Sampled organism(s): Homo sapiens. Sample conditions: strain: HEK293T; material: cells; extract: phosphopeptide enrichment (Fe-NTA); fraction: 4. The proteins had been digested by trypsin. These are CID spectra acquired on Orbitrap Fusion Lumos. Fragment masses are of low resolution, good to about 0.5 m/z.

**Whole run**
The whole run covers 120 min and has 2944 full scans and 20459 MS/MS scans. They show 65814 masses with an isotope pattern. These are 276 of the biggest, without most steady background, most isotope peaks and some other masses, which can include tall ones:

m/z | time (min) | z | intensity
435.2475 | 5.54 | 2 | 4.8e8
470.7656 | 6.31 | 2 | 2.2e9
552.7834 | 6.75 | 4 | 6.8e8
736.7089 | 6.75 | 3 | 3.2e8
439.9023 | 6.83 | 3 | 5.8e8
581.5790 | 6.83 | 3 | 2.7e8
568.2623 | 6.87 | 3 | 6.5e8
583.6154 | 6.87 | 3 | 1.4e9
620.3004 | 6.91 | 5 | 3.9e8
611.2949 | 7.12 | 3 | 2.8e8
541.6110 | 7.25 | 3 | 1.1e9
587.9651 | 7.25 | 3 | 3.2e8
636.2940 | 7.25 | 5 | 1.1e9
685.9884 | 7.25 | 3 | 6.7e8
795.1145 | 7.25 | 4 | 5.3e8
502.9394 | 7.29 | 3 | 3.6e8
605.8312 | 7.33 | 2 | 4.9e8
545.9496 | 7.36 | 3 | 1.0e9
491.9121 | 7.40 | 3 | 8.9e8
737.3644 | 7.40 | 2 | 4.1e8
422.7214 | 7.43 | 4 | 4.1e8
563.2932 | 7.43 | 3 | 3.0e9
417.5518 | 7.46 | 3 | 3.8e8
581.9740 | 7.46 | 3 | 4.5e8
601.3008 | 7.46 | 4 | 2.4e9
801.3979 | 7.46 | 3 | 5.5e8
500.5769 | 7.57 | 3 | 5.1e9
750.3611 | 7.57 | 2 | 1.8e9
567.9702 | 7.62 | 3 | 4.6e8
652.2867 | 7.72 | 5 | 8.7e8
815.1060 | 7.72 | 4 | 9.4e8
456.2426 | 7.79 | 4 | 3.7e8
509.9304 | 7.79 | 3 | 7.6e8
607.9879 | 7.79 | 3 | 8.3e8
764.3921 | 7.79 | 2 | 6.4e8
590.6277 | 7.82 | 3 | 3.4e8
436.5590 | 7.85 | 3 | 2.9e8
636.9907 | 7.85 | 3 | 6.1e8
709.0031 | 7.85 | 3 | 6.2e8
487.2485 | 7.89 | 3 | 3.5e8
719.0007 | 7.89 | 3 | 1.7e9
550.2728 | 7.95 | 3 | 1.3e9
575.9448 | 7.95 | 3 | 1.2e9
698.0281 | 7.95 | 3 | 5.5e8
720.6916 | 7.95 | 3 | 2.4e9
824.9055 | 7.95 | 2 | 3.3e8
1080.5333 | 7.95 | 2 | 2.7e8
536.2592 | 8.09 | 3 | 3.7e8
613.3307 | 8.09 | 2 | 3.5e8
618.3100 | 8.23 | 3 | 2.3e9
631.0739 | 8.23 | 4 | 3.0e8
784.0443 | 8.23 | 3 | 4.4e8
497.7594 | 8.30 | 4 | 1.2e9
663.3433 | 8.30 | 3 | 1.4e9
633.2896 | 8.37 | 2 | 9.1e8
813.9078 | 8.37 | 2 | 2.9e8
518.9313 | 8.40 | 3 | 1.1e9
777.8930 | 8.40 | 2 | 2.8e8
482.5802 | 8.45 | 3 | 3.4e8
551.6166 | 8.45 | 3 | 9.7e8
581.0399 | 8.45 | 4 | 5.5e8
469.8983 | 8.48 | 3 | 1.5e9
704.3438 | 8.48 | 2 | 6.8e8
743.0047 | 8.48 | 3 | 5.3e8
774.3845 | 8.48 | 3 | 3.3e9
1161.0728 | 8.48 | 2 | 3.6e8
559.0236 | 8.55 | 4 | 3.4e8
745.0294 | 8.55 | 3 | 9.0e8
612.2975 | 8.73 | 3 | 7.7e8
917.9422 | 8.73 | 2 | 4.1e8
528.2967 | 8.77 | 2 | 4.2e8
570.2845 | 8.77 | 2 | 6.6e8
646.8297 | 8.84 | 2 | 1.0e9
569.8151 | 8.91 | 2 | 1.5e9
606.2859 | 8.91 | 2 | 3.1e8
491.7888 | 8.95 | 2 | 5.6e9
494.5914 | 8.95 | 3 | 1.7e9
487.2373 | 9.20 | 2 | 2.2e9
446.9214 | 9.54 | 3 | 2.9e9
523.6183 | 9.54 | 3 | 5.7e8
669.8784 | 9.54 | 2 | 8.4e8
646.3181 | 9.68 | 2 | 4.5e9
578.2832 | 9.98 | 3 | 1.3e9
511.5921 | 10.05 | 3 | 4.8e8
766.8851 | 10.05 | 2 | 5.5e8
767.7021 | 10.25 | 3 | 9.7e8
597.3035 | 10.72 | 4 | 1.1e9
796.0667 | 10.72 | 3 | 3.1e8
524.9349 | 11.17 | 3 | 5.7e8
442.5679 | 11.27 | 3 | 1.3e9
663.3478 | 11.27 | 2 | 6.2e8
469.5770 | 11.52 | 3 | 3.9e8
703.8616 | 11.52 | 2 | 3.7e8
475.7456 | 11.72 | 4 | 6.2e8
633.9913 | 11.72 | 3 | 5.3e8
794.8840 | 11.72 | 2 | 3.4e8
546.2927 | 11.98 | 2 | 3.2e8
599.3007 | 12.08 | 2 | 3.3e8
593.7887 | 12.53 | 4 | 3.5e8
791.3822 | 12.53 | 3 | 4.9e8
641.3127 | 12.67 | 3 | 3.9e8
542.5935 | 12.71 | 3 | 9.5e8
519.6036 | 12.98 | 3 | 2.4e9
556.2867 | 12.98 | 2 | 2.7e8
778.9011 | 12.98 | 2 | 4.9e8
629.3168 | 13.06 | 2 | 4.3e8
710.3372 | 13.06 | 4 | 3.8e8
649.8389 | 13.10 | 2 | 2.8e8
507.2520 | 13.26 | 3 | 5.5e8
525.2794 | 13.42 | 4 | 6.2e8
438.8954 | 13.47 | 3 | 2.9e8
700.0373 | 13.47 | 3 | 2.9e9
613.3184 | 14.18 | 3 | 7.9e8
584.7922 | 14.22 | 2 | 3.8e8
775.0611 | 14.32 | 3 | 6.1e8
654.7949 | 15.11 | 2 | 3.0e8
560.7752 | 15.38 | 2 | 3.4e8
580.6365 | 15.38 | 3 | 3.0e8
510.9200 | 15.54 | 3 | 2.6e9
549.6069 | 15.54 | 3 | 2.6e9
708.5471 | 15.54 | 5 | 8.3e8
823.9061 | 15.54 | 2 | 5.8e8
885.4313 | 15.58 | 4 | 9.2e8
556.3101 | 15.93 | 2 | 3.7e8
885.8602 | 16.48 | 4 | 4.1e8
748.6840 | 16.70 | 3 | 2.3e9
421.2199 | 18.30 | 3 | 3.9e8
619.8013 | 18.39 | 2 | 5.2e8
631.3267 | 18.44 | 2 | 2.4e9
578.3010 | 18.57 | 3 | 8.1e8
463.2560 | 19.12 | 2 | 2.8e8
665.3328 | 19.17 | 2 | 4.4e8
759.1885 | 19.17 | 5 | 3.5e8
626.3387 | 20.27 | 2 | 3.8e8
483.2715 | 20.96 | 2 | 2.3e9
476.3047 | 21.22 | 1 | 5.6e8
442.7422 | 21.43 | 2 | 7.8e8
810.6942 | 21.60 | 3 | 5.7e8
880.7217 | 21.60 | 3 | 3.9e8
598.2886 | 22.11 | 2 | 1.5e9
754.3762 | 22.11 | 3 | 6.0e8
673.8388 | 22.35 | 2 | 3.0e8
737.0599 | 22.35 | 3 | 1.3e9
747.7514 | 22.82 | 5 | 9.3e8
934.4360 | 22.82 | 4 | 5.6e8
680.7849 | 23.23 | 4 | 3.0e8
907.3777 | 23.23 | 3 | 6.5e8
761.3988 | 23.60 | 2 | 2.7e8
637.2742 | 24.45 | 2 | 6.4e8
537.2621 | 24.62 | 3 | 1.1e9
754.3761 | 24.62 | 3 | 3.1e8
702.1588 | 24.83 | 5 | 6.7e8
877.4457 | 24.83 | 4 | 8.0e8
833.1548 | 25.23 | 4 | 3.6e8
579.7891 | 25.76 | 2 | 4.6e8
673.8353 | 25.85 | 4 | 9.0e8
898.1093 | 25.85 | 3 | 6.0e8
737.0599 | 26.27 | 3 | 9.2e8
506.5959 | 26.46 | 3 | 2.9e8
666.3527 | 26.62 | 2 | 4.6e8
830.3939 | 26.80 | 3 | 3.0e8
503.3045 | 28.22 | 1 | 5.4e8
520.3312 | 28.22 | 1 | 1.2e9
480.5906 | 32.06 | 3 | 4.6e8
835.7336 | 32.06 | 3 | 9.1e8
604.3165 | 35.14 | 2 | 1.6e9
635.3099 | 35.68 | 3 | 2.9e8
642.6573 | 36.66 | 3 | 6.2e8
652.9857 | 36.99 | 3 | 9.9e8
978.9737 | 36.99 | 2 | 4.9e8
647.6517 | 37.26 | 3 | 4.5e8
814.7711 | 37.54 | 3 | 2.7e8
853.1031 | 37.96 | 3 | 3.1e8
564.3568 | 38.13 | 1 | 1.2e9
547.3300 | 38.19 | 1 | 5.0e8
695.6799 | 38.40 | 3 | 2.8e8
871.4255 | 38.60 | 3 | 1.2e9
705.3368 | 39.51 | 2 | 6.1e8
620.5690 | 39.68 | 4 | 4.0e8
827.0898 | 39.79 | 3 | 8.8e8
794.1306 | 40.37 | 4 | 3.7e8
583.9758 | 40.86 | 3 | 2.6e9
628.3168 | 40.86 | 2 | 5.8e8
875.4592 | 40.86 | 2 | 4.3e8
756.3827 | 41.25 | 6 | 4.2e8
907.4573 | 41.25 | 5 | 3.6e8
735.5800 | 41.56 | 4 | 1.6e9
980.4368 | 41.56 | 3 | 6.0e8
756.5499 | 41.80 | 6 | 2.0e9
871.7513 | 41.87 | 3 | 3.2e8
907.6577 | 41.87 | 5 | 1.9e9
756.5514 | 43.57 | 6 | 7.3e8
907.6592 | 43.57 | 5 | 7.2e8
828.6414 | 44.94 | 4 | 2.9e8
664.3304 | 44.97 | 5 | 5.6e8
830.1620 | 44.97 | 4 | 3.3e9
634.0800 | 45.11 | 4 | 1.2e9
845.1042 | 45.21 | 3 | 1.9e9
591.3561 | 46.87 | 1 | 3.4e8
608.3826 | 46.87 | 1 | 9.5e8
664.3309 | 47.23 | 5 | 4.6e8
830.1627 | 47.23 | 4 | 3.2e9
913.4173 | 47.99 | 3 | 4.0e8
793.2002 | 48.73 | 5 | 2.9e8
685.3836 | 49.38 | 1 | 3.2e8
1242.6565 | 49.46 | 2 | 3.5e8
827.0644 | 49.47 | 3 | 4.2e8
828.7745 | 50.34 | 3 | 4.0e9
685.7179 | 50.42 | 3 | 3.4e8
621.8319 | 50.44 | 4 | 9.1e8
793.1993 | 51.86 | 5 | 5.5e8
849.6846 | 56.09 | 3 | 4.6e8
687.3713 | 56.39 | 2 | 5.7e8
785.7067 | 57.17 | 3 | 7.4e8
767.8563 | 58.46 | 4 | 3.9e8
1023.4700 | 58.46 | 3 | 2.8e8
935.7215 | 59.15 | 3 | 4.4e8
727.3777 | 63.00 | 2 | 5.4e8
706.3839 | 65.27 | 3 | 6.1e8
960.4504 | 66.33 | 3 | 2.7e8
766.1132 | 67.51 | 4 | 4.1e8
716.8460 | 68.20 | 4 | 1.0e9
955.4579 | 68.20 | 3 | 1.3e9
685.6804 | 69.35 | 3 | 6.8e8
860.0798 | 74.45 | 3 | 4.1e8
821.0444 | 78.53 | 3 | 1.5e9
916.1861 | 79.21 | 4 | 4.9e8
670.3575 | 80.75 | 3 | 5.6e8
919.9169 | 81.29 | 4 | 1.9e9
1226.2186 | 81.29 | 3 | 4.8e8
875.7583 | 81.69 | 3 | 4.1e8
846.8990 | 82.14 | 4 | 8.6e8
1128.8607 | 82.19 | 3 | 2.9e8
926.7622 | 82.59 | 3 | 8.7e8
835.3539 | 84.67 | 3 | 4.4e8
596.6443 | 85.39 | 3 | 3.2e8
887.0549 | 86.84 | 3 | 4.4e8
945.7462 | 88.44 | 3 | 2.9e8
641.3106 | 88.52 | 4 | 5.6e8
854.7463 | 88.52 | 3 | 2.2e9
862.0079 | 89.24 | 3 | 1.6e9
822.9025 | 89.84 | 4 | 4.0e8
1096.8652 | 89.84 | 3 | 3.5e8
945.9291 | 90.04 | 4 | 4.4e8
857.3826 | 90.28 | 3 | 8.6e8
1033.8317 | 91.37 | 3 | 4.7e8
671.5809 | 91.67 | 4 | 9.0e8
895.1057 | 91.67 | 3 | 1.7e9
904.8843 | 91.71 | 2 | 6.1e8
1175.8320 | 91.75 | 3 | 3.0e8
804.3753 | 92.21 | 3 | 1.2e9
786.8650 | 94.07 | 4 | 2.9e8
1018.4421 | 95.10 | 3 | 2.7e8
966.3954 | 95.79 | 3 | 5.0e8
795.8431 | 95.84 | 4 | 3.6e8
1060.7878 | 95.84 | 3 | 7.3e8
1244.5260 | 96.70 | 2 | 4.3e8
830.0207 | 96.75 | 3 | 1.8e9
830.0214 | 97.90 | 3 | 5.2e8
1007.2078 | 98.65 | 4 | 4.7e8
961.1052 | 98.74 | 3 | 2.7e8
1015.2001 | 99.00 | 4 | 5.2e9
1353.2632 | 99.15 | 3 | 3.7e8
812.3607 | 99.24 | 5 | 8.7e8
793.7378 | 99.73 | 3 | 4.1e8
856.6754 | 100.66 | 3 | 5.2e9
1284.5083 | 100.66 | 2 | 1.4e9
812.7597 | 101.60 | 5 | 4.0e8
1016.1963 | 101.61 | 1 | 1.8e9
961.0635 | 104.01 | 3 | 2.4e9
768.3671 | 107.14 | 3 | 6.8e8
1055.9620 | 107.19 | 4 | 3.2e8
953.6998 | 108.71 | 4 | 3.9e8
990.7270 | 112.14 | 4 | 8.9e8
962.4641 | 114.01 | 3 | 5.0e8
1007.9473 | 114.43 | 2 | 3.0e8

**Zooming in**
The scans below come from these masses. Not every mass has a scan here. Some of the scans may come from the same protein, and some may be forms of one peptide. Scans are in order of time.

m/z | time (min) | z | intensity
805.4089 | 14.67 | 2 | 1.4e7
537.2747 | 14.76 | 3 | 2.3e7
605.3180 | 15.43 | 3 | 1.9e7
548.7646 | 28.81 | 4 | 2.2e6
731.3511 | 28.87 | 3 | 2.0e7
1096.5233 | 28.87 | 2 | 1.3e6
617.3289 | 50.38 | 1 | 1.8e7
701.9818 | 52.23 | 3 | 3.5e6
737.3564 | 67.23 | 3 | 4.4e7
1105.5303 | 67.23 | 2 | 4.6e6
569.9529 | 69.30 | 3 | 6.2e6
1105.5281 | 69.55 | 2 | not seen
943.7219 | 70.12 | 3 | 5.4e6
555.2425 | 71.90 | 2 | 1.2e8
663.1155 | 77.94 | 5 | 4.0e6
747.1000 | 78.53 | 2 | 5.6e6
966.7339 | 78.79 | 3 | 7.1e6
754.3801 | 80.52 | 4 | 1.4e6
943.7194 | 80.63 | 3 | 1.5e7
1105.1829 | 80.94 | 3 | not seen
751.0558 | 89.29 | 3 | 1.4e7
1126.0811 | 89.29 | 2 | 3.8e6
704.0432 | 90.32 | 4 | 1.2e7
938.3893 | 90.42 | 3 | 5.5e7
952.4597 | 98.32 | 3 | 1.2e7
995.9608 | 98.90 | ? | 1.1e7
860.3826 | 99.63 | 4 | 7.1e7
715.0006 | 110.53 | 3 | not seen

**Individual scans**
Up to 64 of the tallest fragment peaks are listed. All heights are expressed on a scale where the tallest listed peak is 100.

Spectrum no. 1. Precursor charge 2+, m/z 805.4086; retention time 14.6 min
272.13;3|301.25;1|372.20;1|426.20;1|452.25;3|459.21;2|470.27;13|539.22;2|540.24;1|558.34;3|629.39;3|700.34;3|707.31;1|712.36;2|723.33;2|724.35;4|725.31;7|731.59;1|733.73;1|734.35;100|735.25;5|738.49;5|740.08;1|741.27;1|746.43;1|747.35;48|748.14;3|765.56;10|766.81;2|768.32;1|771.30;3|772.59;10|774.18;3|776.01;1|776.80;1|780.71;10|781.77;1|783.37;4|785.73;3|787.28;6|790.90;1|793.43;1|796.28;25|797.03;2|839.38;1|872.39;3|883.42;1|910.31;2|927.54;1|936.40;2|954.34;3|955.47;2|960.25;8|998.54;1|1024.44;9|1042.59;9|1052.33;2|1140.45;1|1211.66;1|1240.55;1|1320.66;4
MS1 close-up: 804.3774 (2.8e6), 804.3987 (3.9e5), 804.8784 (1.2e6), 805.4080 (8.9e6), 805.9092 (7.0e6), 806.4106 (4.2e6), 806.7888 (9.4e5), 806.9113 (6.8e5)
Fragment annotation: {"272.13": "y2", "470.27": "y4", "738.49": "y6", "558.34": "b4", "629.39": "b5", "700.34": "b6", "771.30": "b7", "872.39": "b8", "452.25": "y4-18", "883.42": "y9-98", "954.34": "y10-98", "1211.66": "y13-98", "1042.59": "b10-98", "1320.66": "b12-18", "796.28": "prec-18^2+"}
Potential peptides:
#1 [TMT6plex]-AASVAAATTS[Phospho]PTPR (confidence 95%)

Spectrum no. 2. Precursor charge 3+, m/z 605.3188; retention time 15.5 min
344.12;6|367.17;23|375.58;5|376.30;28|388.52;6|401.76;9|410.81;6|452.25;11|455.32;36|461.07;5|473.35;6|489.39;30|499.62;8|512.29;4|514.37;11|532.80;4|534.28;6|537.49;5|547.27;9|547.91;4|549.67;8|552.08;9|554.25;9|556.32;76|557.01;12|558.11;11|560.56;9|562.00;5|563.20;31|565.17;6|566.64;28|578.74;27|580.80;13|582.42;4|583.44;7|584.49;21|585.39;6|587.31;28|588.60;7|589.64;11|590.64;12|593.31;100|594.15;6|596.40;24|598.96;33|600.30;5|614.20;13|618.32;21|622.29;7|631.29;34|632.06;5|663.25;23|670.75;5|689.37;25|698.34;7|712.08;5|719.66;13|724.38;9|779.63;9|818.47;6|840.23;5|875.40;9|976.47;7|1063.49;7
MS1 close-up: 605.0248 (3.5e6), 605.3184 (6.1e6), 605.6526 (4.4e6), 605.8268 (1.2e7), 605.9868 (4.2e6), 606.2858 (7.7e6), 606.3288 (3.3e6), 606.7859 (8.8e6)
Fragment annotation: {"376.30": "y1", "489.39": "y2", "618.32": "y3", "689.37": "y4", "818.47": "y5", "875.40": "y6", "976.47": "y7", "1063.49": "y8", "631.29": "y10^2+", "563.20": "b8^2+", "598.96": "b9^2+", "663.25": "b10^2+", "600.30": "y3-18", "455.32": "b2-98", "514.37": "b8-98^2+", "554.25": "b8-18^2+", "614.20": "b10-98^2+", "670.75": "b11-98^2+"}
Potential peptides:
#1 [TMT6plex]-RS[Phospho]PTSTGEAELK[TMT6plex] (confidence 65%)
#2 [TMT6plex]-RSPTS[Phospho]TGEAELK[TMT6plex] (confidence 20%)
#3 [TMT6plex]-RSPT[Phospho]STGEAELK[TMT6plex] (confidence 10%)
These differ only in where the modification sits.

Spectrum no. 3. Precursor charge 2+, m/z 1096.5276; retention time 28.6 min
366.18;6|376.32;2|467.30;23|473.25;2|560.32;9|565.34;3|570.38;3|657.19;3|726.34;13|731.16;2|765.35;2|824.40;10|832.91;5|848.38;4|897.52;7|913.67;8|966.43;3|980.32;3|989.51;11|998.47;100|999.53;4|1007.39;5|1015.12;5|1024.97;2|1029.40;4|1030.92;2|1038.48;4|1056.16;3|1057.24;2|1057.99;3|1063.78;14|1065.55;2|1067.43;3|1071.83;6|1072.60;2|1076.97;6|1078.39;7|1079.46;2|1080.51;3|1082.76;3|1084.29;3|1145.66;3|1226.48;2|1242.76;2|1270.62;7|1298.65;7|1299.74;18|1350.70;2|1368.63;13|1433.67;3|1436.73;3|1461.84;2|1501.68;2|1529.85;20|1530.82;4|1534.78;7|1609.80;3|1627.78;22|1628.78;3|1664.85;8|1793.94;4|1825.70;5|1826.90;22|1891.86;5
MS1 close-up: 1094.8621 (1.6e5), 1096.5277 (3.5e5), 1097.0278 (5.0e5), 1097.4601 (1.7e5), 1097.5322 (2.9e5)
Fragment annotation: {"376.32": "y1", "560.32": "y3", "824.40": "y5", "966.43": "y7", "1433.67": "y12", "1627.78": "y14", "1891.86": "y16", "565.34": "b3", "1226.48": "b10", "1368.63": "b12", "726.34": "y5-98", "1529.85": "y14-98", "1609.80": "y14-18", "1793.94": "y16-98", "897.52": "y16-98^2+", "467.30": "b3-98", "1270.62": "b12-98", "1350.70": "b12-18", "1534.78": "b14-98", "1628.78": "y14 M+1"}
Potential peptides:
#1 [TMT6plex]-APS[Phospho]PPPPGSEAAPS[Phospho]PSK[TMT6plex] (confidence 98%)

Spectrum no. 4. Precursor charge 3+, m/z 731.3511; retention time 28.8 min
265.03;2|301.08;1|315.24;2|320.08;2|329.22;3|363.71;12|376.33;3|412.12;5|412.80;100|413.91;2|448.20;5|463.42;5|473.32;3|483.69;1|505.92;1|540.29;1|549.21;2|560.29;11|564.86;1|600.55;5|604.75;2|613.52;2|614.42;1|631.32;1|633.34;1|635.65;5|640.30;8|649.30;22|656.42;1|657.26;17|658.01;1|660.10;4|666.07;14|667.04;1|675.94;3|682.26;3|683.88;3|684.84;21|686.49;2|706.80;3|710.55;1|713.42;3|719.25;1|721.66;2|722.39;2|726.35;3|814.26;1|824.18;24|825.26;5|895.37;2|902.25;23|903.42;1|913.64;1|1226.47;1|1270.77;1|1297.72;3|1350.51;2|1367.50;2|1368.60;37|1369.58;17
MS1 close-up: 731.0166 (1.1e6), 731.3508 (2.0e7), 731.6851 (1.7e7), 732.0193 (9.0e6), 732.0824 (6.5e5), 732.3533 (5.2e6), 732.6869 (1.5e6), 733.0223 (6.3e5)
The same neutral mass as scan 3, at another charge and at about the same time. Shared peaks include that scan's b12, y1, y3 and y5.
Fragment annotation: {"376.33": "y1", "463.42": "y2", "560.29": "y3", "824.18": "y5", "412.80": "y5^2+", "895.37": "y6", "448.20": "y6^2+", "1297.72": "b11", "649.30": "b11^2+", "1368.60": "b12", "726.35": "y5-98", "363.71": "y5-98^2+", "600.55": "b11-98^2+", "640.30": "b11-18^2+", "635.65": "b12-98^2+", "675.94": "b12-18^2+", "1367.50": "b13-98", "684.84": "b12^2+ or b13-98^2+", "825.26": "y5 M+1", "1369.58": "b12 M+1"}
Potential peptides:
#1 [TMT6plex]-APS[Phospho]PPPPGSEAAPS[Phospho]PSK[TMT6plex] (confidence 75%)
#2 [TMT6plex]-APSPPPPGS[Phospho]EAAPS[Phospho]PSK[TMT6plex] (confidence 20%)
These differ only in where the modification sits.

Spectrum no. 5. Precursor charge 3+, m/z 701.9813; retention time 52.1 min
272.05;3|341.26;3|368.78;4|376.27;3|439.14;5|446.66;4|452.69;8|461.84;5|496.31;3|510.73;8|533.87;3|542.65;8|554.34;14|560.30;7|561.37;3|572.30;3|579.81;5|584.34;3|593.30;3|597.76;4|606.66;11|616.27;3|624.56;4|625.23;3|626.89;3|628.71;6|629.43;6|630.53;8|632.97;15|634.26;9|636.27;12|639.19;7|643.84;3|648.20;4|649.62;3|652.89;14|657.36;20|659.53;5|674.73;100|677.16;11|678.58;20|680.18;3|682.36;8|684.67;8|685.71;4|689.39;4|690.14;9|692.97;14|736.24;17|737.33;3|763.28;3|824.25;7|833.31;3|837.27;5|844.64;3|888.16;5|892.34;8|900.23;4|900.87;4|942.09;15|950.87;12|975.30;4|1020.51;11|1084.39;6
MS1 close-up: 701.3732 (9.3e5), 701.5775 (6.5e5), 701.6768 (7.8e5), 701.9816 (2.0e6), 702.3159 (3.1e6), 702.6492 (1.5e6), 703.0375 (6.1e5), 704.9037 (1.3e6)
Fragment annotation: {"272.05": "y2", "439.14": "y3", "639.19": "y5", "736.24": "y6", "837.27": "y7", "1084.39": "y9", "542.65": "y9^2+", "606.66": "y10^2+", "682.36": "b4", "892.34": "b6", "1020.51": "b7", "554.34": "b8^2+", "634.26": "b9^2+", "833.31": "b13^2+", "584.34": "b4-98", "636.27": "b10-98^2+", "684.67": "b10^2+ or b11-98^2+", "737.33": "y6 M+1"}
Potential peptides:
#1 [TMT6plex]-T[Phospho]PSSPLQSC[Carbamidomethyl]TPSLS[Phospho]PR (confidence 45%)
#2 [TMT6plex]-TPSS[Phospho]PLQSC[Carbamidomethyl]TPSLS[Phospho]PR (confidence 35%)
#3 [TMT6plex]-TPS[Phospho]SPLQSC[Carbamidomethyl]TPSLS[Phospho]PR (confidence 10%)
These differ only in where the modification sits.

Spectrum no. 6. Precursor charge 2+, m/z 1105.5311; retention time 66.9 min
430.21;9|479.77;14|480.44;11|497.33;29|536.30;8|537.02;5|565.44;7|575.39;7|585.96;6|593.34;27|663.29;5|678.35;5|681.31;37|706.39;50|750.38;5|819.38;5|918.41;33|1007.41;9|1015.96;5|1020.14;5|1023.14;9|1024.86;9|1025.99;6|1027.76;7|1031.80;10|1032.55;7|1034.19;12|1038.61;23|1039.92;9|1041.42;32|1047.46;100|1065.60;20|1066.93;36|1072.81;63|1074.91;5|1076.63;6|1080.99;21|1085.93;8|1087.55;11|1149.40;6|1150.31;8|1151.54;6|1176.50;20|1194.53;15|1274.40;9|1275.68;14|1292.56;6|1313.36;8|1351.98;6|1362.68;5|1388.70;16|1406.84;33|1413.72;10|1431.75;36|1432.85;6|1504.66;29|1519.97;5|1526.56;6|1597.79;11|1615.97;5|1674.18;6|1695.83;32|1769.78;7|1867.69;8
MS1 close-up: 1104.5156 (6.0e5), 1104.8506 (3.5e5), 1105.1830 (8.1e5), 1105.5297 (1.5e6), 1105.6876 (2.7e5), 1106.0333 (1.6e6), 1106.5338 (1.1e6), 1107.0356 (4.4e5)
Fragment annotation: {"497.33": "y4", "681.31": "y6", "1034.19": "y9", "1292.56": "y11", "1504.66": "y13", "1867.69": "y16", "430.21": "b2", "593.34": "b3", "706.39": "b4", "918.41": "b6", "1047.46": "b7", "1176.50": "b8", "1275.68": "b9", "1362.68": "b10", "663.29": "y6-18", "750.38": "y7-98", "1065.60": "y10-98", "1194.53": "y11-98", "1274.40": "y11-18", "1406.84": "y13-98", "1769.78": "y16-98", "575.39": "b3-18", "1431.75": "b11-98", "1615.97": "b13-98", "1695.83": "b13-18", "565.44": "a3", "678.35": "a4", "1432.85": "b11-98 M+1"}
Potential peptides:
#1 [TMT6plex]-ISYIPDEEVSS[Phospho]PSPPQR (confidence 95%)

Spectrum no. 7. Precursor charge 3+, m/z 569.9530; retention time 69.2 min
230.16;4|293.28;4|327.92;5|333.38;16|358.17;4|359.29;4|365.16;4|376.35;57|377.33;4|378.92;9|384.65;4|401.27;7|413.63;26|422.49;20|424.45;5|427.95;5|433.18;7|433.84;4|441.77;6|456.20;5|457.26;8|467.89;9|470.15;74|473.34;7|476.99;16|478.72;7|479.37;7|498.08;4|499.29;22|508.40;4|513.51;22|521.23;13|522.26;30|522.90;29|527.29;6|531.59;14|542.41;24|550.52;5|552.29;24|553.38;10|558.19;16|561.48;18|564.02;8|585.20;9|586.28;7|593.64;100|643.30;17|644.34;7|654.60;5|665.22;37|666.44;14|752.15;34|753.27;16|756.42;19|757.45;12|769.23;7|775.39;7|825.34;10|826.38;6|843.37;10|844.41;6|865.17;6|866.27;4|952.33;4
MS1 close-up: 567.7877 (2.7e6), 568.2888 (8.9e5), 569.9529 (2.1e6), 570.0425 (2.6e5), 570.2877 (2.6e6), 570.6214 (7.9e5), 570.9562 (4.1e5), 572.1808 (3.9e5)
Fragment annotation: {"401.27": "y3", "665.22": "y5", "333.38": "y5^2+", "752.15": "y6", "433.18": "y7^2+", "952.33": "y8", "476.99": "y8^2+", "643.30": "b5", "756.42": "b6", "378.92": "b6^2+", "843.37": "b7", "422.49": "b7^2+", "478.72": "b8^2+", "522.26": "b9^2+", "470.15": "y4-98", "467.89": "y8-18^2+", "825.34": "b7-18", "644.34": "b5 M+1", "753.27": "y6 M+1", "826.38": "b7-18 M+1", "844.41": "b7 M+1"}
Potential peptides:
#1 [TMT6plex]-GEIGGLSLSPS[Phospho]PER (confidence 80%)
#2 [TMT6plex]-GEIGGLSLS[Phospho]PSPER (confidence 15%)
These differ only in where the modification sits.

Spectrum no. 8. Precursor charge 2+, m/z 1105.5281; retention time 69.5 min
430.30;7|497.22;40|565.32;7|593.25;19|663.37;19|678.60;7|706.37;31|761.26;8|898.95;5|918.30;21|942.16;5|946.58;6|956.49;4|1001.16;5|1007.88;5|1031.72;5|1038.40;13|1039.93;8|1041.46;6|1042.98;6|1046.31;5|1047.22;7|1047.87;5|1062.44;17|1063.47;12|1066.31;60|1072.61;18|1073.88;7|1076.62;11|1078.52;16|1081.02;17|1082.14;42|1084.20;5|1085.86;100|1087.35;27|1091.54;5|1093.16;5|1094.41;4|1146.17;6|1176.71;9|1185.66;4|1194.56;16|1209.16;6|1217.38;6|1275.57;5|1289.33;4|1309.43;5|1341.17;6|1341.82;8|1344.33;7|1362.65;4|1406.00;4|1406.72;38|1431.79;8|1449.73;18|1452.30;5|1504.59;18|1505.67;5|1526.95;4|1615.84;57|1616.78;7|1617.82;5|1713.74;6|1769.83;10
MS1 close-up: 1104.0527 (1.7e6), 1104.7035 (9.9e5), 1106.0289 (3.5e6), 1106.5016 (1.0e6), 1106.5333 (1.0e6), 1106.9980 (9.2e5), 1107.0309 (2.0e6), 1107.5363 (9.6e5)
The same precursor as scan 6, but 3 min later. A modification may sit on another residue here, which would move the fragments between the two sites. Recurring here: scan 6's b2, b3, b4, b8, b9, b10, y4 and y13.
Fragment annotation: {"497.22": "y4", "761.26": "y6", "1504.59": "y13", "430.30": "b2", "593.25": "b3", "706.37": "b4", "1176.71": "b8", "1275.57": "b9", "1362.65": "b10", "1449.73": "b11", "1713.74": "b13", "663.37": "y6-98", "918.30": "y8-17", "1194.56": "y11-98", "1309.43": "y12-98", "1406.72": "y13-98", "1769.83": "y16-98", "1431.79": "b11-18", "1615.84": "b13-98", "565.32": "a3", "1505.67": "y13 M+1", "1616.78": "b13-98 M+1"}
Potential peptides:
#1 [TMT6plex]-ISYIPDEEVSSPS[Phospho]PPQR (confidence 98%)

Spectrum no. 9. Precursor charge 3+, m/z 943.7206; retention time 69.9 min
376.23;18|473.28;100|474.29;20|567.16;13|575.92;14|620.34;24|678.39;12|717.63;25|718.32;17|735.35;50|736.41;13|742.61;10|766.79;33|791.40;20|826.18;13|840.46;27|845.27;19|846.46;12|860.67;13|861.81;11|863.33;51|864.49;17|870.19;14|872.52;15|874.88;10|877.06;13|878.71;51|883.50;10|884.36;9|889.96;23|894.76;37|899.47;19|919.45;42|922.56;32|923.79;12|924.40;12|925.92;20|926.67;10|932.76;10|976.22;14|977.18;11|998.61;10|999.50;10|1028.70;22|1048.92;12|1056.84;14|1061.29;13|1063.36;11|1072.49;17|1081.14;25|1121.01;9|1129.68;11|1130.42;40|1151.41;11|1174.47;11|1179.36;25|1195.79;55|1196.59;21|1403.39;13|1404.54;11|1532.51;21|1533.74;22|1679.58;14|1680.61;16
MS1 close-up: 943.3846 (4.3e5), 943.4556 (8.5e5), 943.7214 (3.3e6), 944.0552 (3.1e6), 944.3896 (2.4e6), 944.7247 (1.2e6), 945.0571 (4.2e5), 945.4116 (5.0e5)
Fragment annotation: {"376.23": "y1", "473.28": "y2", "620.34": "y3", "735.35": "y4", "863.33": "y5", "575.92": "y8^2+", "1048.92": "y15^2+", "567.16": "b3", "976.22": "b6", "1403.39": "b9", "1532.51": "b10", "766.79": "b10^2+", "1679.58": "b11", "840.46": "b11^2+", "1179.36": "b17^2+", "1174.47": "b8-98", "717.63": "b10-98^2+", "791.40": "b11-98^2+", "874.88": "b12-18^2+", "1056.84": "b16-98^2+", "1130.42": "b17-98^2+", "878.71": "b13-98^2+ or y13-98^2+", "474.29": "y2 M+1", "736.41": "y4 M+1", "864.49": "y5 M+1", "1404.54": "b9 M+1", "1680.61": "b11 M+1"}
Potential peptides:
#1 [TMT6plex]-S[Phospho]VAS[Phospho]NQS[Phospho]EMEFSSLQDM[Oxidation]PK[TMT6plex] (confidence 90%)

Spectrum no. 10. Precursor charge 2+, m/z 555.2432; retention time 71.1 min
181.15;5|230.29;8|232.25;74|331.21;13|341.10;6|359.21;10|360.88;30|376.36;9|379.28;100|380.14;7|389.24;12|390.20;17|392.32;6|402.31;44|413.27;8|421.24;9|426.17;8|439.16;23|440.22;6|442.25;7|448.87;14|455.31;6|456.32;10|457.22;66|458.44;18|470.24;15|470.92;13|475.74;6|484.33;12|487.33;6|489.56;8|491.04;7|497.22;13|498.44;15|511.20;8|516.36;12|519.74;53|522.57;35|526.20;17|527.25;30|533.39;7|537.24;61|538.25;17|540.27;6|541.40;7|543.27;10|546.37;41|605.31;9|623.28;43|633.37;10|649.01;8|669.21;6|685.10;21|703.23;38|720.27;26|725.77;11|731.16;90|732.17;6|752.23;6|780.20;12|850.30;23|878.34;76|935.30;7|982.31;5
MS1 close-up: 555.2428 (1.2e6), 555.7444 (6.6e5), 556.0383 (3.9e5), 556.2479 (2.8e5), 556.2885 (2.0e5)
Fragment annotation: no assignments
Potential peptides: no confident match

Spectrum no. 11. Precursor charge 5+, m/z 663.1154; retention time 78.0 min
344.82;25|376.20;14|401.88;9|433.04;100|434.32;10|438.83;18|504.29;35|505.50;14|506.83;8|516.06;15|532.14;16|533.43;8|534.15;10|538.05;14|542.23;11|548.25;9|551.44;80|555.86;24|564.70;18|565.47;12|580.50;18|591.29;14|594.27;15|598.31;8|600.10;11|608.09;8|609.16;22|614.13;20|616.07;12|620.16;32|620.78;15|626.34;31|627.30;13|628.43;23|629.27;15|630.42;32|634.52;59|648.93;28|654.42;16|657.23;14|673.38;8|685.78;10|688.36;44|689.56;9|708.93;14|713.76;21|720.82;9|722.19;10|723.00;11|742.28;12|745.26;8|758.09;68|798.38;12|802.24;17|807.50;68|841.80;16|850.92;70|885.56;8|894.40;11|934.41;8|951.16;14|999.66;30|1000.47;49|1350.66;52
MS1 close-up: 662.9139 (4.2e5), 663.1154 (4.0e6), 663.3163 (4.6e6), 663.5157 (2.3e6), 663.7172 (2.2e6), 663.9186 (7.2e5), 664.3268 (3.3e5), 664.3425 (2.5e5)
Fragment annotation: {"376.20": "y1", "433.04": "y2", "504.29": "y3", "591.29": "y4", "688.36": "y5", "344.82": "y5^2+", "802.24": "y6", "401.88": "y6^2+", "551.44": "y9^2+", "657.23": "y11^2+", "745.26": "b5", "850.92": "b14^2+", "614.13": "b4-18", "673.38": "b11-98^2+", "951.16": "b17-98^2+", "894.40": "b16-98^2+ or b6-18", "999.66": "b18-98^2+ or b17^2+", "689.56": "y5 M+1"}
Potential peptides:
#1 [TMT6plex]-EEGSLS[Phospho]DTEADAVSGQLPDPTTNPSAGK[TMT6plex] (confidence 60%)
#2 [TMT6plex]-EEGS[Phospho]LSDTEADAVSGQLPDPTTNPSAGK[TMT6plex] (confidence 20%)
#3 [TMT6plex]-EEGSLSDT[Phospho]EADAVSGQLPDPTTNPSAGK[TMT6plex] (confidence 10%)
These differ only in where the modification sits.

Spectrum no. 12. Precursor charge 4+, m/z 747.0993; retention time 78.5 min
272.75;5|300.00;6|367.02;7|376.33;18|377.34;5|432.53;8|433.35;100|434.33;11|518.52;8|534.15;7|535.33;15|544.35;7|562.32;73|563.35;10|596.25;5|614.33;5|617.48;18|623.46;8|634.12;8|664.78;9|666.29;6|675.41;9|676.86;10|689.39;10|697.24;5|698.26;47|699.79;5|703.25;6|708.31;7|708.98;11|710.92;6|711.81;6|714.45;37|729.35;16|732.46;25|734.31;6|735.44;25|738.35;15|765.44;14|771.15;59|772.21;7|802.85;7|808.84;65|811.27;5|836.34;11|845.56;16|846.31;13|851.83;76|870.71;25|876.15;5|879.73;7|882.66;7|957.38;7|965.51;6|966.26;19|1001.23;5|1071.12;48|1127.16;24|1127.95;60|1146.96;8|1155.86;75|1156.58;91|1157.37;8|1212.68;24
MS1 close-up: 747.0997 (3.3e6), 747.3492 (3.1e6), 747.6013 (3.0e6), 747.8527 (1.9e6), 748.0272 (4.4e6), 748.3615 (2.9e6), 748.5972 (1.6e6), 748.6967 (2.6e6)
Fragment annotation: {"376.33": "y1", "433.35": "y2", "562.32": "y3", "675.41": "y4", "732.46": "y5", "845.56": "y6", "614.33": "y10^2+", "664.78": "b10^2+", "836.34": "b13^2+", "966.26": "b16^2+", "1071.12": "b18^2+", "1127.95": "b19^2+", "1155.86": "b20^2+", "1212.68": "b21^2+", "544.35": "y3-18", "714.45": "y5-18", "1146.96": "b20-18^2+", "377.34": "y1 M+1", "434.33": "y2 M+1", "563.35": "y3 M+1"}
Potential peptides:
#1 [TMT6plex]-HGSGADSDY[Phospho]ENTQSGDPLLGLEGK[TMT6plex] (confidence 55%)
#2 [TMT6plex]-HGSGADS[Phospho]DYENTQSGDPLLGLEGK[TMT6plex] (confidence 20%)
#3 [TMT6plex]-HGS[Phospho]GADSDYENTQSGDPLLGLEGK[TMT6plex] (confidence 10%)
#4 [TMT6plex]-HGSGADSDYENT[Phospho]QSGDPLLGLEGK[TMT6plex] (confidence 10%)
These differ only in where the modification sits.

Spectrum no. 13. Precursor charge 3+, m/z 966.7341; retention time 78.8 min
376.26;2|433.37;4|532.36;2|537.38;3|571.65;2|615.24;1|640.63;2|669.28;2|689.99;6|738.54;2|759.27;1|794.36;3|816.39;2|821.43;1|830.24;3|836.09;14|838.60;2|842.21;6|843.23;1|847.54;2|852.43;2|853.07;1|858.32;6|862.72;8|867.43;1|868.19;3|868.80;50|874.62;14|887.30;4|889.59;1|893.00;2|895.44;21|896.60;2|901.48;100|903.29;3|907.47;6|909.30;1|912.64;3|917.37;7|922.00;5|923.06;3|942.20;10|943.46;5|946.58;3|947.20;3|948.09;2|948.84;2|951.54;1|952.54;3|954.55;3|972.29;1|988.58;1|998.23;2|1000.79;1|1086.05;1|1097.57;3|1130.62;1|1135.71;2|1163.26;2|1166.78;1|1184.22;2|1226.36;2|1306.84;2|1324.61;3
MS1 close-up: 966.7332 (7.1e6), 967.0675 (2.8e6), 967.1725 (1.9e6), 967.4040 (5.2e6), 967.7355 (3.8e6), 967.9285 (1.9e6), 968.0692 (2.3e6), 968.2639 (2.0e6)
Fragment annotation: {"433.37": "y2", "532.36": "y3", "887.30": "y6", "537.38": "y8^2+", "858.32": "b6", "1324.61": "b10", "942.20": "b14^2+", "1097.57": "b9-98", "901.48": "y13^2+ or a7"}
Potential peptides:
#1 [TMT6plex]-HTFSGVAS[Phospho]VES[Phospho]S[Phospho]S[Phospho]GEAFHVGK[TMT6plex] (confidence 75%)
#2 [TMT6plex]-HTFS[Phospho]GVASVES[Phospho]S[Phospho]S[Phospho]GEAFHVGK[TMT6plex] (confidence 15%)
These differ only in where the modification sits.

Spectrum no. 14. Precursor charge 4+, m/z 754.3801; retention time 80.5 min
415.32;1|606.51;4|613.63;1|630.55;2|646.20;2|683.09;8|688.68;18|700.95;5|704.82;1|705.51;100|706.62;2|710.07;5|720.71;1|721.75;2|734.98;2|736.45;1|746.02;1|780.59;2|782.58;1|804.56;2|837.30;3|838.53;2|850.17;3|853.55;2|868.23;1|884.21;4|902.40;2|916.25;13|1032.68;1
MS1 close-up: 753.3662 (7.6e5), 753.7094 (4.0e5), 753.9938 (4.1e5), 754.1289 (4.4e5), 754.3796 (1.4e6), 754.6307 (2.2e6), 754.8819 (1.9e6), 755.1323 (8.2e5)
Fragment annotation: {"902.40": "y13^2+", "606.51": "b7^2+", "688.68": "y14-98^3+"}
Potential peptides:
#1 [TMT6plex]-EDGLLPK[TMT6plex]PLS[Phospho]S[Phospho]GGEEEEK[TMT6plex]PR (confidence 90%)

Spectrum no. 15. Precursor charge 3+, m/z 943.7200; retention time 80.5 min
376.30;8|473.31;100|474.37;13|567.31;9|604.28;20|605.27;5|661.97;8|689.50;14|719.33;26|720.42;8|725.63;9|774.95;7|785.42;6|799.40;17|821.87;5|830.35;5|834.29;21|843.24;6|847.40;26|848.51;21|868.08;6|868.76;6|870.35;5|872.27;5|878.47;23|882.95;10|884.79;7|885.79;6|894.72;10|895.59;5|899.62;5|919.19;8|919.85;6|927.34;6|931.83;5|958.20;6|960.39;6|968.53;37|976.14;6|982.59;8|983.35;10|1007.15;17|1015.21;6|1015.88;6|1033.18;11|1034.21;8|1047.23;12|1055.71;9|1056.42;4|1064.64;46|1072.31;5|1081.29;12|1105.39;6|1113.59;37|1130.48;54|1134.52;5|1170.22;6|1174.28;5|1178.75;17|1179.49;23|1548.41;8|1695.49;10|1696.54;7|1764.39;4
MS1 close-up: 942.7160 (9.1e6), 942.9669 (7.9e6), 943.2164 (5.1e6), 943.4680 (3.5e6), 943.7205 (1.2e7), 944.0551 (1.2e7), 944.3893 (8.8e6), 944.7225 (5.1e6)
Same precursor as scan 9, but 11 min later. A modification may sit on another residue here, which would move the fragments between the two sites. Recurring here: that scan's b3, y1 and y2.
Fragment annotation: {"376.30": "y1", "473.31": "y2", "604.28": "y3", "719.33": "y4", "847.40": "y5", "960.39": "y6", "1134.52": "y8", "927.34": "y13^2+", "567.31": "b3", "1548.41": "b10", "774.95": "b10^2+", "1695.49": "b11", "1055.71": "b15^2+", "1113.59": "b16^2+", "1174.28": "b8-98", "725.63": "b10-98^2+", "799.40": "b11-98^2+", "882.95": "b12-18^2+", "1007.15": "b15-98^2+", "1064.64": "b16-98^2+", "878.47": "y13-98^2+ or b6-98", "1178.75": "b17^2+ or b18-98^2+", "474.37": "y2 M+1", "605.27": "y3 M+1", "720.42": "y4 M+1", "1696.54": "b11 M+1"}
Potential peptides:
#1 [TMT6plex]-S[Phospho]VAS[Phospho]NQS[Phospho]EM[Oxidation]EFSSLQDMPK[TMT6plex] (confidence 90%)

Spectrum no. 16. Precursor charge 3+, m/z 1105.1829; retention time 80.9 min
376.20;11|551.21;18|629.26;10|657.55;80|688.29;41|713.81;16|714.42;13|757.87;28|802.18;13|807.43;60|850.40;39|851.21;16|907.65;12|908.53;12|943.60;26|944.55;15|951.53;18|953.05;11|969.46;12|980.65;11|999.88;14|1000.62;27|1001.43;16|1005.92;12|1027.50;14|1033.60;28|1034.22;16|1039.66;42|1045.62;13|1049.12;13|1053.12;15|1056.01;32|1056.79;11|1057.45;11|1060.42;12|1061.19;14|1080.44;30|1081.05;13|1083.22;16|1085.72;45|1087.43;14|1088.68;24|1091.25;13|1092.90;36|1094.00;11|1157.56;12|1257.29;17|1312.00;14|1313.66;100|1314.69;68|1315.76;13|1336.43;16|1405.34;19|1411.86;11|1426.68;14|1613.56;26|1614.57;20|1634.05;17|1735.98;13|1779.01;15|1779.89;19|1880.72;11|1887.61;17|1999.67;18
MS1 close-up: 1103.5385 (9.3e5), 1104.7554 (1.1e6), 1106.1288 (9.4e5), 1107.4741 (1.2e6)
Fragment annotation: {"376.20": "y1", "688.29": "y5", "551.21": "y9^2+", "1313.66": "y11", "657.55": "y11^2+", "1426.68": "y12", "713.81": "y12^2+", "850.40": "y15^2+", "1092.90": "y20^2+", "1027.50": "b7", "1257.29": "b9", "629.26": "b9^2+", "757.87": "b12^2+", "1613.56": "b13", "943.60": "b16^2+", "1999.67": "b17", "1000.62": "b17^2+", "1049.12": "b18^2+", "1405.34": "b25^2+", "951.53": "b17-98^2+", "999.88": "b18-98^2+", "1039.66": "b18-18^2+", "1057.45": "b19-98^2+", "802.18": "y6 or b14-98^2+", "1314.69": "y11 M+1", "1614.57": "b13 M+1"}
Potential peptides:
#1 [TMT6plex]-EEGS[Phospho]LSDTEADAVSGQ[Deamidated]LPDPTTNPSAGK[TMT6plex] at M+1 (confidence 85%)
#2 something unlisted (confidence 15%)

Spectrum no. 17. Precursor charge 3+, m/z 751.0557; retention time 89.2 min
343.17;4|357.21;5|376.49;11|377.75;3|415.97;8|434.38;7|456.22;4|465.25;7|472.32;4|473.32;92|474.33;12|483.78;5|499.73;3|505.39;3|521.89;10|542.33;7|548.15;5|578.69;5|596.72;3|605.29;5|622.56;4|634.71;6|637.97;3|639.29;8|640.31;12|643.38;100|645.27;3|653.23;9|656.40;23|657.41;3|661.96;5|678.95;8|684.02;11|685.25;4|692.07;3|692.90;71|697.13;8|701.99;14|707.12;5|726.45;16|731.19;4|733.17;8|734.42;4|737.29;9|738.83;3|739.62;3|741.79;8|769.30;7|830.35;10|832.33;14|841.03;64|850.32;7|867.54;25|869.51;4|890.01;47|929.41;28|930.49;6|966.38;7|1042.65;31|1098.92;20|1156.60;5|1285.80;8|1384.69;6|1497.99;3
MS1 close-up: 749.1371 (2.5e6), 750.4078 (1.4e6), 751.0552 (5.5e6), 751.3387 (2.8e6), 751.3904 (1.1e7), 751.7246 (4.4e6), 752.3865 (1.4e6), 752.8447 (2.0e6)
Fragment annotation: {"376.49": "y1", "473.32": "y2", "640.31": "y3", "377.75": "y4^2+", "867.54": "y5", "434.38": "y5^2+", "966.38": "y6", "483.78": "y6^2+", "605.29": "y8^2+", "661.96": "y9^2+", "830.35": "b5", "1042.65": "b7", "521.89": "b7^2+", "1156.60": "b8", "1285.80": "b9", "643.38": "b9^2+", "1384.69": "b10", "692.90": "b10^2+", "1497.99": "b11", "542.33": "y3-98", "656.40": "y4-98", "737.29": "y4-17", "684.02": "b10-18^2+", "841.03": "b13-98^2+", "653.23": "y9-18^2+ or y9-17^2+", "929.41": "b6 or b14-18^2+", "657.41": "y4-98 M+1"}
Potential peptides:
#1 [TMT6plex]-EDENLVINEVINS[Phospho]PK[TMT6plex] (confidence 99%)

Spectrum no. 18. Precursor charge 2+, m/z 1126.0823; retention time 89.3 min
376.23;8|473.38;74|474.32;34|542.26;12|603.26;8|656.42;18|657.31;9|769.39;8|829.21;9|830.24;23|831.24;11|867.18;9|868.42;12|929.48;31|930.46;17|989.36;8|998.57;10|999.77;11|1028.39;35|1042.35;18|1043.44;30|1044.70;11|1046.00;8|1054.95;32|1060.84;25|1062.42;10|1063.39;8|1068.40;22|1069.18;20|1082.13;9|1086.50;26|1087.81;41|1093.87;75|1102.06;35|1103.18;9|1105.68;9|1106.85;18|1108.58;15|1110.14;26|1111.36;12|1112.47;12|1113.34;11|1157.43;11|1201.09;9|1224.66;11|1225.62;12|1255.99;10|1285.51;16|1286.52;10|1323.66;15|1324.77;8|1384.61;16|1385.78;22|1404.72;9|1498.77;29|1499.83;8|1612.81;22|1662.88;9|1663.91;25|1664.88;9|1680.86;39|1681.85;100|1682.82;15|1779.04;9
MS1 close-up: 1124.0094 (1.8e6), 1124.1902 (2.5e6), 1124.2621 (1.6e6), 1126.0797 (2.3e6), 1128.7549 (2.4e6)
The same neutral mass as scan 17, at another charge and at about the same time. Recurring here: scan 17's b5, b9, b10, y1 and y2.
Fragment annotation: {"376.23": "y1", "473.38": "y2", "603.26": "b3", "830.24": "b5", "929.48": "b6", "1285.51": "b9", "1384.61": "b10", "1779.04": "b13", "542.26": "y3-98", "656.42": "y4-98", "769.39": "y5-98", "868.42": "y6-98", "1224.66": "y9-98", "1323.66": "y10-98", "1404.72": "y10-17", "1680.86": "b13-98", "657.31": "y4-98 M+1", "831.24": "b5 M+1", "930.46": "b6 M+1", "1286.52": "b9 M+1", "1324.77": "y10-98 M+1"}
Potential peptides:
#1 [TMT6plex]-EDENLVINEVINS[Phospho]PK[TMT6plex] (confidence 99%)

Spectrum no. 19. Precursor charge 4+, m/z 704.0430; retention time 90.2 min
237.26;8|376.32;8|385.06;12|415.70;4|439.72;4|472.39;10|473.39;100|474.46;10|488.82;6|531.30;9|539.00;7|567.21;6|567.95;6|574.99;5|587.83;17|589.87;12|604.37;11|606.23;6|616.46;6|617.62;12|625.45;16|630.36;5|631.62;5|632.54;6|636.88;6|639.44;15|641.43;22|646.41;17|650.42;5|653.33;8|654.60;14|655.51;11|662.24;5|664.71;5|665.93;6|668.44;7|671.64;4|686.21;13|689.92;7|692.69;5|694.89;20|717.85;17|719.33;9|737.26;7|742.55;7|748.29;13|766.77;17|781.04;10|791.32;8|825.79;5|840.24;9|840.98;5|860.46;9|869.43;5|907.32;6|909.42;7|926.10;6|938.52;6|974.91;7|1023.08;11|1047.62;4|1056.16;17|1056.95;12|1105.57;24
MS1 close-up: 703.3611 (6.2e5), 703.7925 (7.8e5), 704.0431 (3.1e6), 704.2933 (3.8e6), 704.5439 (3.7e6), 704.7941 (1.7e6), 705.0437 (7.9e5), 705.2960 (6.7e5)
Against scan 15, the neutral mass is about 16.00 Da lighter. Shared peaks include scan 15's b3, y1, y2, y3 and y4. Moved by the same mass, divided by the ion's charge: that scan's b10^2+ to 766.77, b16^2+ to 1105.57.
Fragment annotation: {"376.32": "y1", "473.39": "y2", "237.26": "y2^2+", "604.37": "y3", "719.33": "y4", "1047.62": "y7", "567.95": "y8^2+", "641.43": "y9^2+", "567.21": "b3", "766.77": "b10^2+", "840.24": "b11^2+", "1105.57": "b16^2+", "653.33": "b9-98^2+", "717.85": "b10-98^2+", "791.32": "b11-98^2+", "474.46": "y2 M+1"}
Potential peptides:
#1 [TMT6plex]-S[Phospho]VAS[Phospho]NQS[Phospho]EMEFSSLQDMPK[TMT6plex] (confidence 80%)
#2 something unlisted (confidence 20%)

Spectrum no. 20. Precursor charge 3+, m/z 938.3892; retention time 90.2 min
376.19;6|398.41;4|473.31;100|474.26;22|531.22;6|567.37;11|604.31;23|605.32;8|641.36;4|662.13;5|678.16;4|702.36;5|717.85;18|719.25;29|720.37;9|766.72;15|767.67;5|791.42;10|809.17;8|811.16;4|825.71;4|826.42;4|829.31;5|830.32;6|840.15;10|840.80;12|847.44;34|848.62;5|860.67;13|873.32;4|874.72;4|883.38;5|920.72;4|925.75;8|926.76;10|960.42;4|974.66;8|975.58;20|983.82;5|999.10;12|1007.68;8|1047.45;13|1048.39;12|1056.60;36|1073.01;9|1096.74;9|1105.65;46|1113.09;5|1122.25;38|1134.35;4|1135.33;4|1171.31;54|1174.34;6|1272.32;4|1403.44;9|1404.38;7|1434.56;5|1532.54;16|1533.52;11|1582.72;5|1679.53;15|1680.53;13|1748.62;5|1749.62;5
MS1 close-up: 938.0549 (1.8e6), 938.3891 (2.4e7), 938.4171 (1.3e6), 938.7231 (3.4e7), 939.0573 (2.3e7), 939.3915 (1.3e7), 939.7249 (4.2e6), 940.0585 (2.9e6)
Compared with scan 15, the neutral mass is about 15.99 Da lighter. The peaks in common include that scan's b3, y1, y2, y3, y4, y5 and y6. Shifted by that mass, divided by the ion's charge: scan 15's b10 to 1532.54, b10^2+ to 766.72, b11 to 1679.53, b16^2+ to 1105.65.
Fragment annotation: {"376.19": "y1", "473.31": "y2", "604.31": "y3", "719.25": "y4", "847.44": "y5", "960.42": "y6", "1047.45": "y7", "641.36": "y9^2+", "567.37": "b3", "1272.32": "b8", "1403.44": "b9", "1532.54": "b10", "766.72": "b10^2+", "1679.53": "b11", "840.15": "b11^2+", "1105.65": "b16^2+", "1171.31": "b17^2+", "829.31": "y5-18", "398.41": "b2-98", "1174.34": "b8-98", "1434.56": "b10-98", "717.85": "b10-98^2+", "791.42": "b11-98^2+", "1748.62": "b12-18", "874.72": "b12-18^2+", "999.10": "b15-98^2+", "1056.60": "b16-98^2+", "1122.25": "b17-98^2+", "474.26": "y2 M+1", "605.32": "y3 M+1", "720.37": "y4 M+1", "848.62": "y5 M+1", "1404.38": "b9 M+1", "1533.52": "b10 M+1", "1680.53": "b11 M+1", "1749.62": "b12-18 M+1"}
Potential peptides:
#1 [TMT6plex]-S[Phospho]VAS[Phospho]NQS[Phospho]EMEFSSLQDMPK[TMT6plex] (confidence 90%)

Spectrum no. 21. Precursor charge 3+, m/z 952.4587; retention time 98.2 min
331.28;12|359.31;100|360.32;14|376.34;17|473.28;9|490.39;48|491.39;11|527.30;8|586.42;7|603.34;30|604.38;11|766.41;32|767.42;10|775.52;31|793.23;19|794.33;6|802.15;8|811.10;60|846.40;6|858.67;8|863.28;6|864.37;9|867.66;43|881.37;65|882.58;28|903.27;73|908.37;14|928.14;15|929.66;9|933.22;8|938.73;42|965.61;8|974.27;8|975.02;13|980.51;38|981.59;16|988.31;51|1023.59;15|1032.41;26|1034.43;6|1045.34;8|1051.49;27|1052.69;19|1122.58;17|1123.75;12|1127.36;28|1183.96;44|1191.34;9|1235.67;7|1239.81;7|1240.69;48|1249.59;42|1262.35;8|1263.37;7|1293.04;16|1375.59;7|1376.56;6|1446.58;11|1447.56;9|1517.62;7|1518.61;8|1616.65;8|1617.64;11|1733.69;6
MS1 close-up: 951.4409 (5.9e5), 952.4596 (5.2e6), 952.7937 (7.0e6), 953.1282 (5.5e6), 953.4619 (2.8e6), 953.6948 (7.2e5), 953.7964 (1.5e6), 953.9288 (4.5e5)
Fragment annotation: {"376.34": "y1", "490.39": "y2", "603.34": "y3", "766.41": "y4", "881.37": "y5", "980.51": "y6", "1051.49": "y7", "1122.58": "y8", "1235.67": "y9", "974.27": "y16^2+", "1032.41": "y17^2+", "359.31": "b1", "527.30": "b3", "793.23": "b5", "908.37": "b6", "775.52": "b12^2+", "811.10": "b13^2+", "1733.69": "b14", "867.66": "b14^2+", "903.27": "b15^2+", "938.73": "b16^2+", "988.31": "b17^2+", "1045.34": "b18^2+", "1127.36": "b19^2+", "1183.96": "b20^2+", "1240.69": "b21^2+", "473.28": "y2-17", "586.42": "y3-17", "864.37": "y5-17", "1034.43": "y7-17", "965.61": "y16-18^2+", "360.32": "b1 M+1", "491.39": "y2 M+1", "604.38": "y3 M+1", "767.42": "y4 M+1", "794.33": "b5 M+1", "981.59": "y6 M+1", "1123.75": "y8 M+1"}
Potential peptides:
#1 [TMT6plex]-EPAC[Trioxidation]DDPDTEQAALAAVDYINK[TMT6plex] (confidence 85%)
#2 something unlisted (confidence 15%)

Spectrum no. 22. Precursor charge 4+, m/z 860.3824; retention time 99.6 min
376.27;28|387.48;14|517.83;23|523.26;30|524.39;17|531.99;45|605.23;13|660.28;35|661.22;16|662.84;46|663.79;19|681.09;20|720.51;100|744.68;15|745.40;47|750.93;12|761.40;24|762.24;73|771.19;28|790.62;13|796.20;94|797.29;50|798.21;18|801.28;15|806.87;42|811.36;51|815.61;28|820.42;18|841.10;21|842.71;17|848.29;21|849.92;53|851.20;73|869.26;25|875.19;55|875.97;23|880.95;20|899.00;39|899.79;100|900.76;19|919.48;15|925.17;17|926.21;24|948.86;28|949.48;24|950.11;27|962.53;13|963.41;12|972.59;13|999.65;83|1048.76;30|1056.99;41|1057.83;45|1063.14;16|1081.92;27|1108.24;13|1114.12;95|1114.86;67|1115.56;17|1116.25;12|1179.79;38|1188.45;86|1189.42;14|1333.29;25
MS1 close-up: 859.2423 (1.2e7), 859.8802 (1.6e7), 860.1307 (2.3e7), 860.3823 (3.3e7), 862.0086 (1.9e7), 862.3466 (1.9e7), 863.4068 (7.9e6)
Fragment annotation: no assignments
Potential peptides: no confident match

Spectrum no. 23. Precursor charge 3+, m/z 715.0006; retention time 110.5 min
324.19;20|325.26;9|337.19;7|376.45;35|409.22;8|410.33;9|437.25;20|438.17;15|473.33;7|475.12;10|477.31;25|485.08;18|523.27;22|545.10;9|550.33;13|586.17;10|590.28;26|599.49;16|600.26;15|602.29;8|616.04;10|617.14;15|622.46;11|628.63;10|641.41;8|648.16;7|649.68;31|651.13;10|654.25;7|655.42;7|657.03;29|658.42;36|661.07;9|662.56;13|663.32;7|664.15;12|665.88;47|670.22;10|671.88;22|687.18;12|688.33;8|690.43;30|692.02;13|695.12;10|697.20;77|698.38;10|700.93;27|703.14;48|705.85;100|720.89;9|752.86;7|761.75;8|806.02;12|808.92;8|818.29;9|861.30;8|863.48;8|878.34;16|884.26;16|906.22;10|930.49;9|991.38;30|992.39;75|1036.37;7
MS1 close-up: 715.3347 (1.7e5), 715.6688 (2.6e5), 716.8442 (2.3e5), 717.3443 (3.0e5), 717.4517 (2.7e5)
Fragment annotation: {"376.45": "y1", "477.31": "y2", "550.33": "y8^2+", "616.04": "y9^2+", "720.89": "y11^2+", "806.02": "y13^2+", "863.48": "y14^2+", "703.14": "b6", "654.25": "b12-18^2+", "590.28": "b5 or y3"}
Potential peptides:
#1 [Acetyl]-MDEDGLPLMGS[Phospho]GIDLTK[TMT6plex] (confidence 99%)

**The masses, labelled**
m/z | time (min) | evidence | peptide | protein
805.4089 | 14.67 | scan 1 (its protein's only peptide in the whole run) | [TMT6plex]-AASVAAATTS[Phospho]PTPR | ZNF652 (rests on one peptide)
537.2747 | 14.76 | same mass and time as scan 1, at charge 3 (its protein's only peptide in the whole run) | [TMT6plex]-AASVAAATTS[Phospho]PTPR | ZNF652 (rests on one peptide)
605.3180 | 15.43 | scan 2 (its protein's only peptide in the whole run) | [TMT6plex]-RS[Phospho]PTSTGEAELK[TMT6plex] (site uncertain) | MARK4 (rests on one peptide)
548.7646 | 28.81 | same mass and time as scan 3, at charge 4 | [TMT6plex]-APS[Phospho]PPPPGSEAAPS[Phospho]PSK[TMT6plex] | SCARF2
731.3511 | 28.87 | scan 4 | [TMT6plex]-APS[Phospho]PPPPGSEAAPS[Phospho]PSK[TMT6plex] (site uncertain) | SCARF2
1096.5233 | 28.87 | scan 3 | [TMT6plex]-APS[Phospho]PPPPGSEAAPS[Phospho]PSK[TMT6plex] | SCARF2
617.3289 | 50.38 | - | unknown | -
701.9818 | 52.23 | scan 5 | [TMT6plex]-T[Phospho]PSSPLQSC[Carbamidomethyl]TPSLS[Phospho]PR (site uncertain) | ACD
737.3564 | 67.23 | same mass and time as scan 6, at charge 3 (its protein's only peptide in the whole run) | [TMT6plex]-ISYIPDEEVSS[Phospho]PSPPQR | IGF2BP2 (rests on one peptide)
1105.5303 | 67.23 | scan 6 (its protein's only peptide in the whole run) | [TMT6plex]-ISYIPDEEVSS[Phospho]PSPPQR | IGF2BP2 (rests on one peptide)
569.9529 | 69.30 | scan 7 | [TMT6plex]-GEIGGLSLSPS[Phospho]PER (site uncertain) | SCARF2
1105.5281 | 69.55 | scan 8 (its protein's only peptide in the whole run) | [TMT6plex]-ISYIPDEEVSSPS[Phospho]PPQR | IGF2BP2 (rests on one peptide)
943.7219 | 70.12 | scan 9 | [TMT6plex]-S[Phospho]VAS[Phospho]NQS[Phospho]EMEFSSLQDM[Oxidation]PK[TMT6plex] | CCAR2
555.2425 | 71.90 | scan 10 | unknown | -
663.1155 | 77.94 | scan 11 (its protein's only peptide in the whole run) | [TMT6plex]-EEGSLS[Phospho]DTEADAVSGQLPDPTTNPSAGK[TMT6plex] (site uncertain) | LRRC47 (rests on one peptide)
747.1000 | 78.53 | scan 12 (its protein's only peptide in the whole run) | [TMT6plex]-HGSGADSDY[Phospho]ENTQSGDPLLGLEGK[TMT6plex] (site uncertain) | GIT1 (rests on one peptide)
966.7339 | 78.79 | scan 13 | [TMT6plex]-HTFSGVAS[Phospho]VES[Phospho]S[Phospho]S[Phospho]GEAFHVGK[TMT6plex] (site uncertain) | AHSG of Bos taurus, a contaminant
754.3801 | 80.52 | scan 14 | [TMT6plex]-EDGLLPK[TMT6plex]PLS[Phospho]S[Phospho]GGEEEEK[TMT6plex]PR | CCAR2
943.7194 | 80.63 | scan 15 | [TMT6plex]-S[Phospho]VAS[Phospho]NQS[Phospho]EM[Oxidation]EFSSLQDMPK[TMT6plex] | CCAR2
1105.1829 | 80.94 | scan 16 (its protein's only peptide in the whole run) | [TMT6plex]-EEGS[Phospho]LSDTEADAVSGQ[Deamidated]LPDPTTNPSAGK[TMT6plex] at M+1 | LRRC47 (rests on one peptide)
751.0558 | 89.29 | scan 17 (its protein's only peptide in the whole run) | [TMT6plex]-EDENLVINEVINS[Phospho]PK[TMT6plex] | ESCO1 (rests on one peptide)
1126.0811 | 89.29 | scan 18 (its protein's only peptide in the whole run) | [TMT6plex]-EDENLVINEVINS[Phospho]PK[TMT6plex] | ESCO1 (rests on one peptide)
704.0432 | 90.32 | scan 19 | [TMT6plex]-S[Phospho]VAS[Phospho]NQS[Phospho]EMEFSSLQDMPK[TMT6plex] (uncertain) | CCAR2, if the peptide is right
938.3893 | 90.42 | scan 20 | [TMT6plex]-S[Phospho]VAS[Phospho]NQS[Phospho]EMEFSSLQDMPK[TMT6plex] | CCAR2
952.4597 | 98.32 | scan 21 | [TMT6plex]-EPAC[Trioxidation]DDPDTEQAALAAVDYINK[TMT6plex] | AHSG of Bos taurus, a contaminant
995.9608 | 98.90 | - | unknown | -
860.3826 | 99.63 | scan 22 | unknown | -
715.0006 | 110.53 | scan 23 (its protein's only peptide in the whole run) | [Acetyl]-MDEDGLPLMGS[Phospho]GIDLTK[TMT6plex] | WASHC3 (rests on one peptide)

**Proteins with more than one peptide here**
- Scans 3, 4 and 7: 2 peptides of Scavenger receptor class F member 2 (SCARF2, Q96GP6). These scans cover residues 643-656 and 685-701 of its 871 residues.
- Scans 9, 14, 15 and 20: 2 peptides of Cell cycle and apoptosis regulator protein 2 (CCAR2, Q8N163). These scans cover residues 617-636 and 675-693 of its 923 residues. Scan 19 may belong here too.
- Scans 13 and 21: 2 peptides of Alpha-2-HS-glycoprotein (AHSG, P12763, Bos taurus), a common contaminant. These scans cover residues 29-50 and 313-333 of its 359 residues.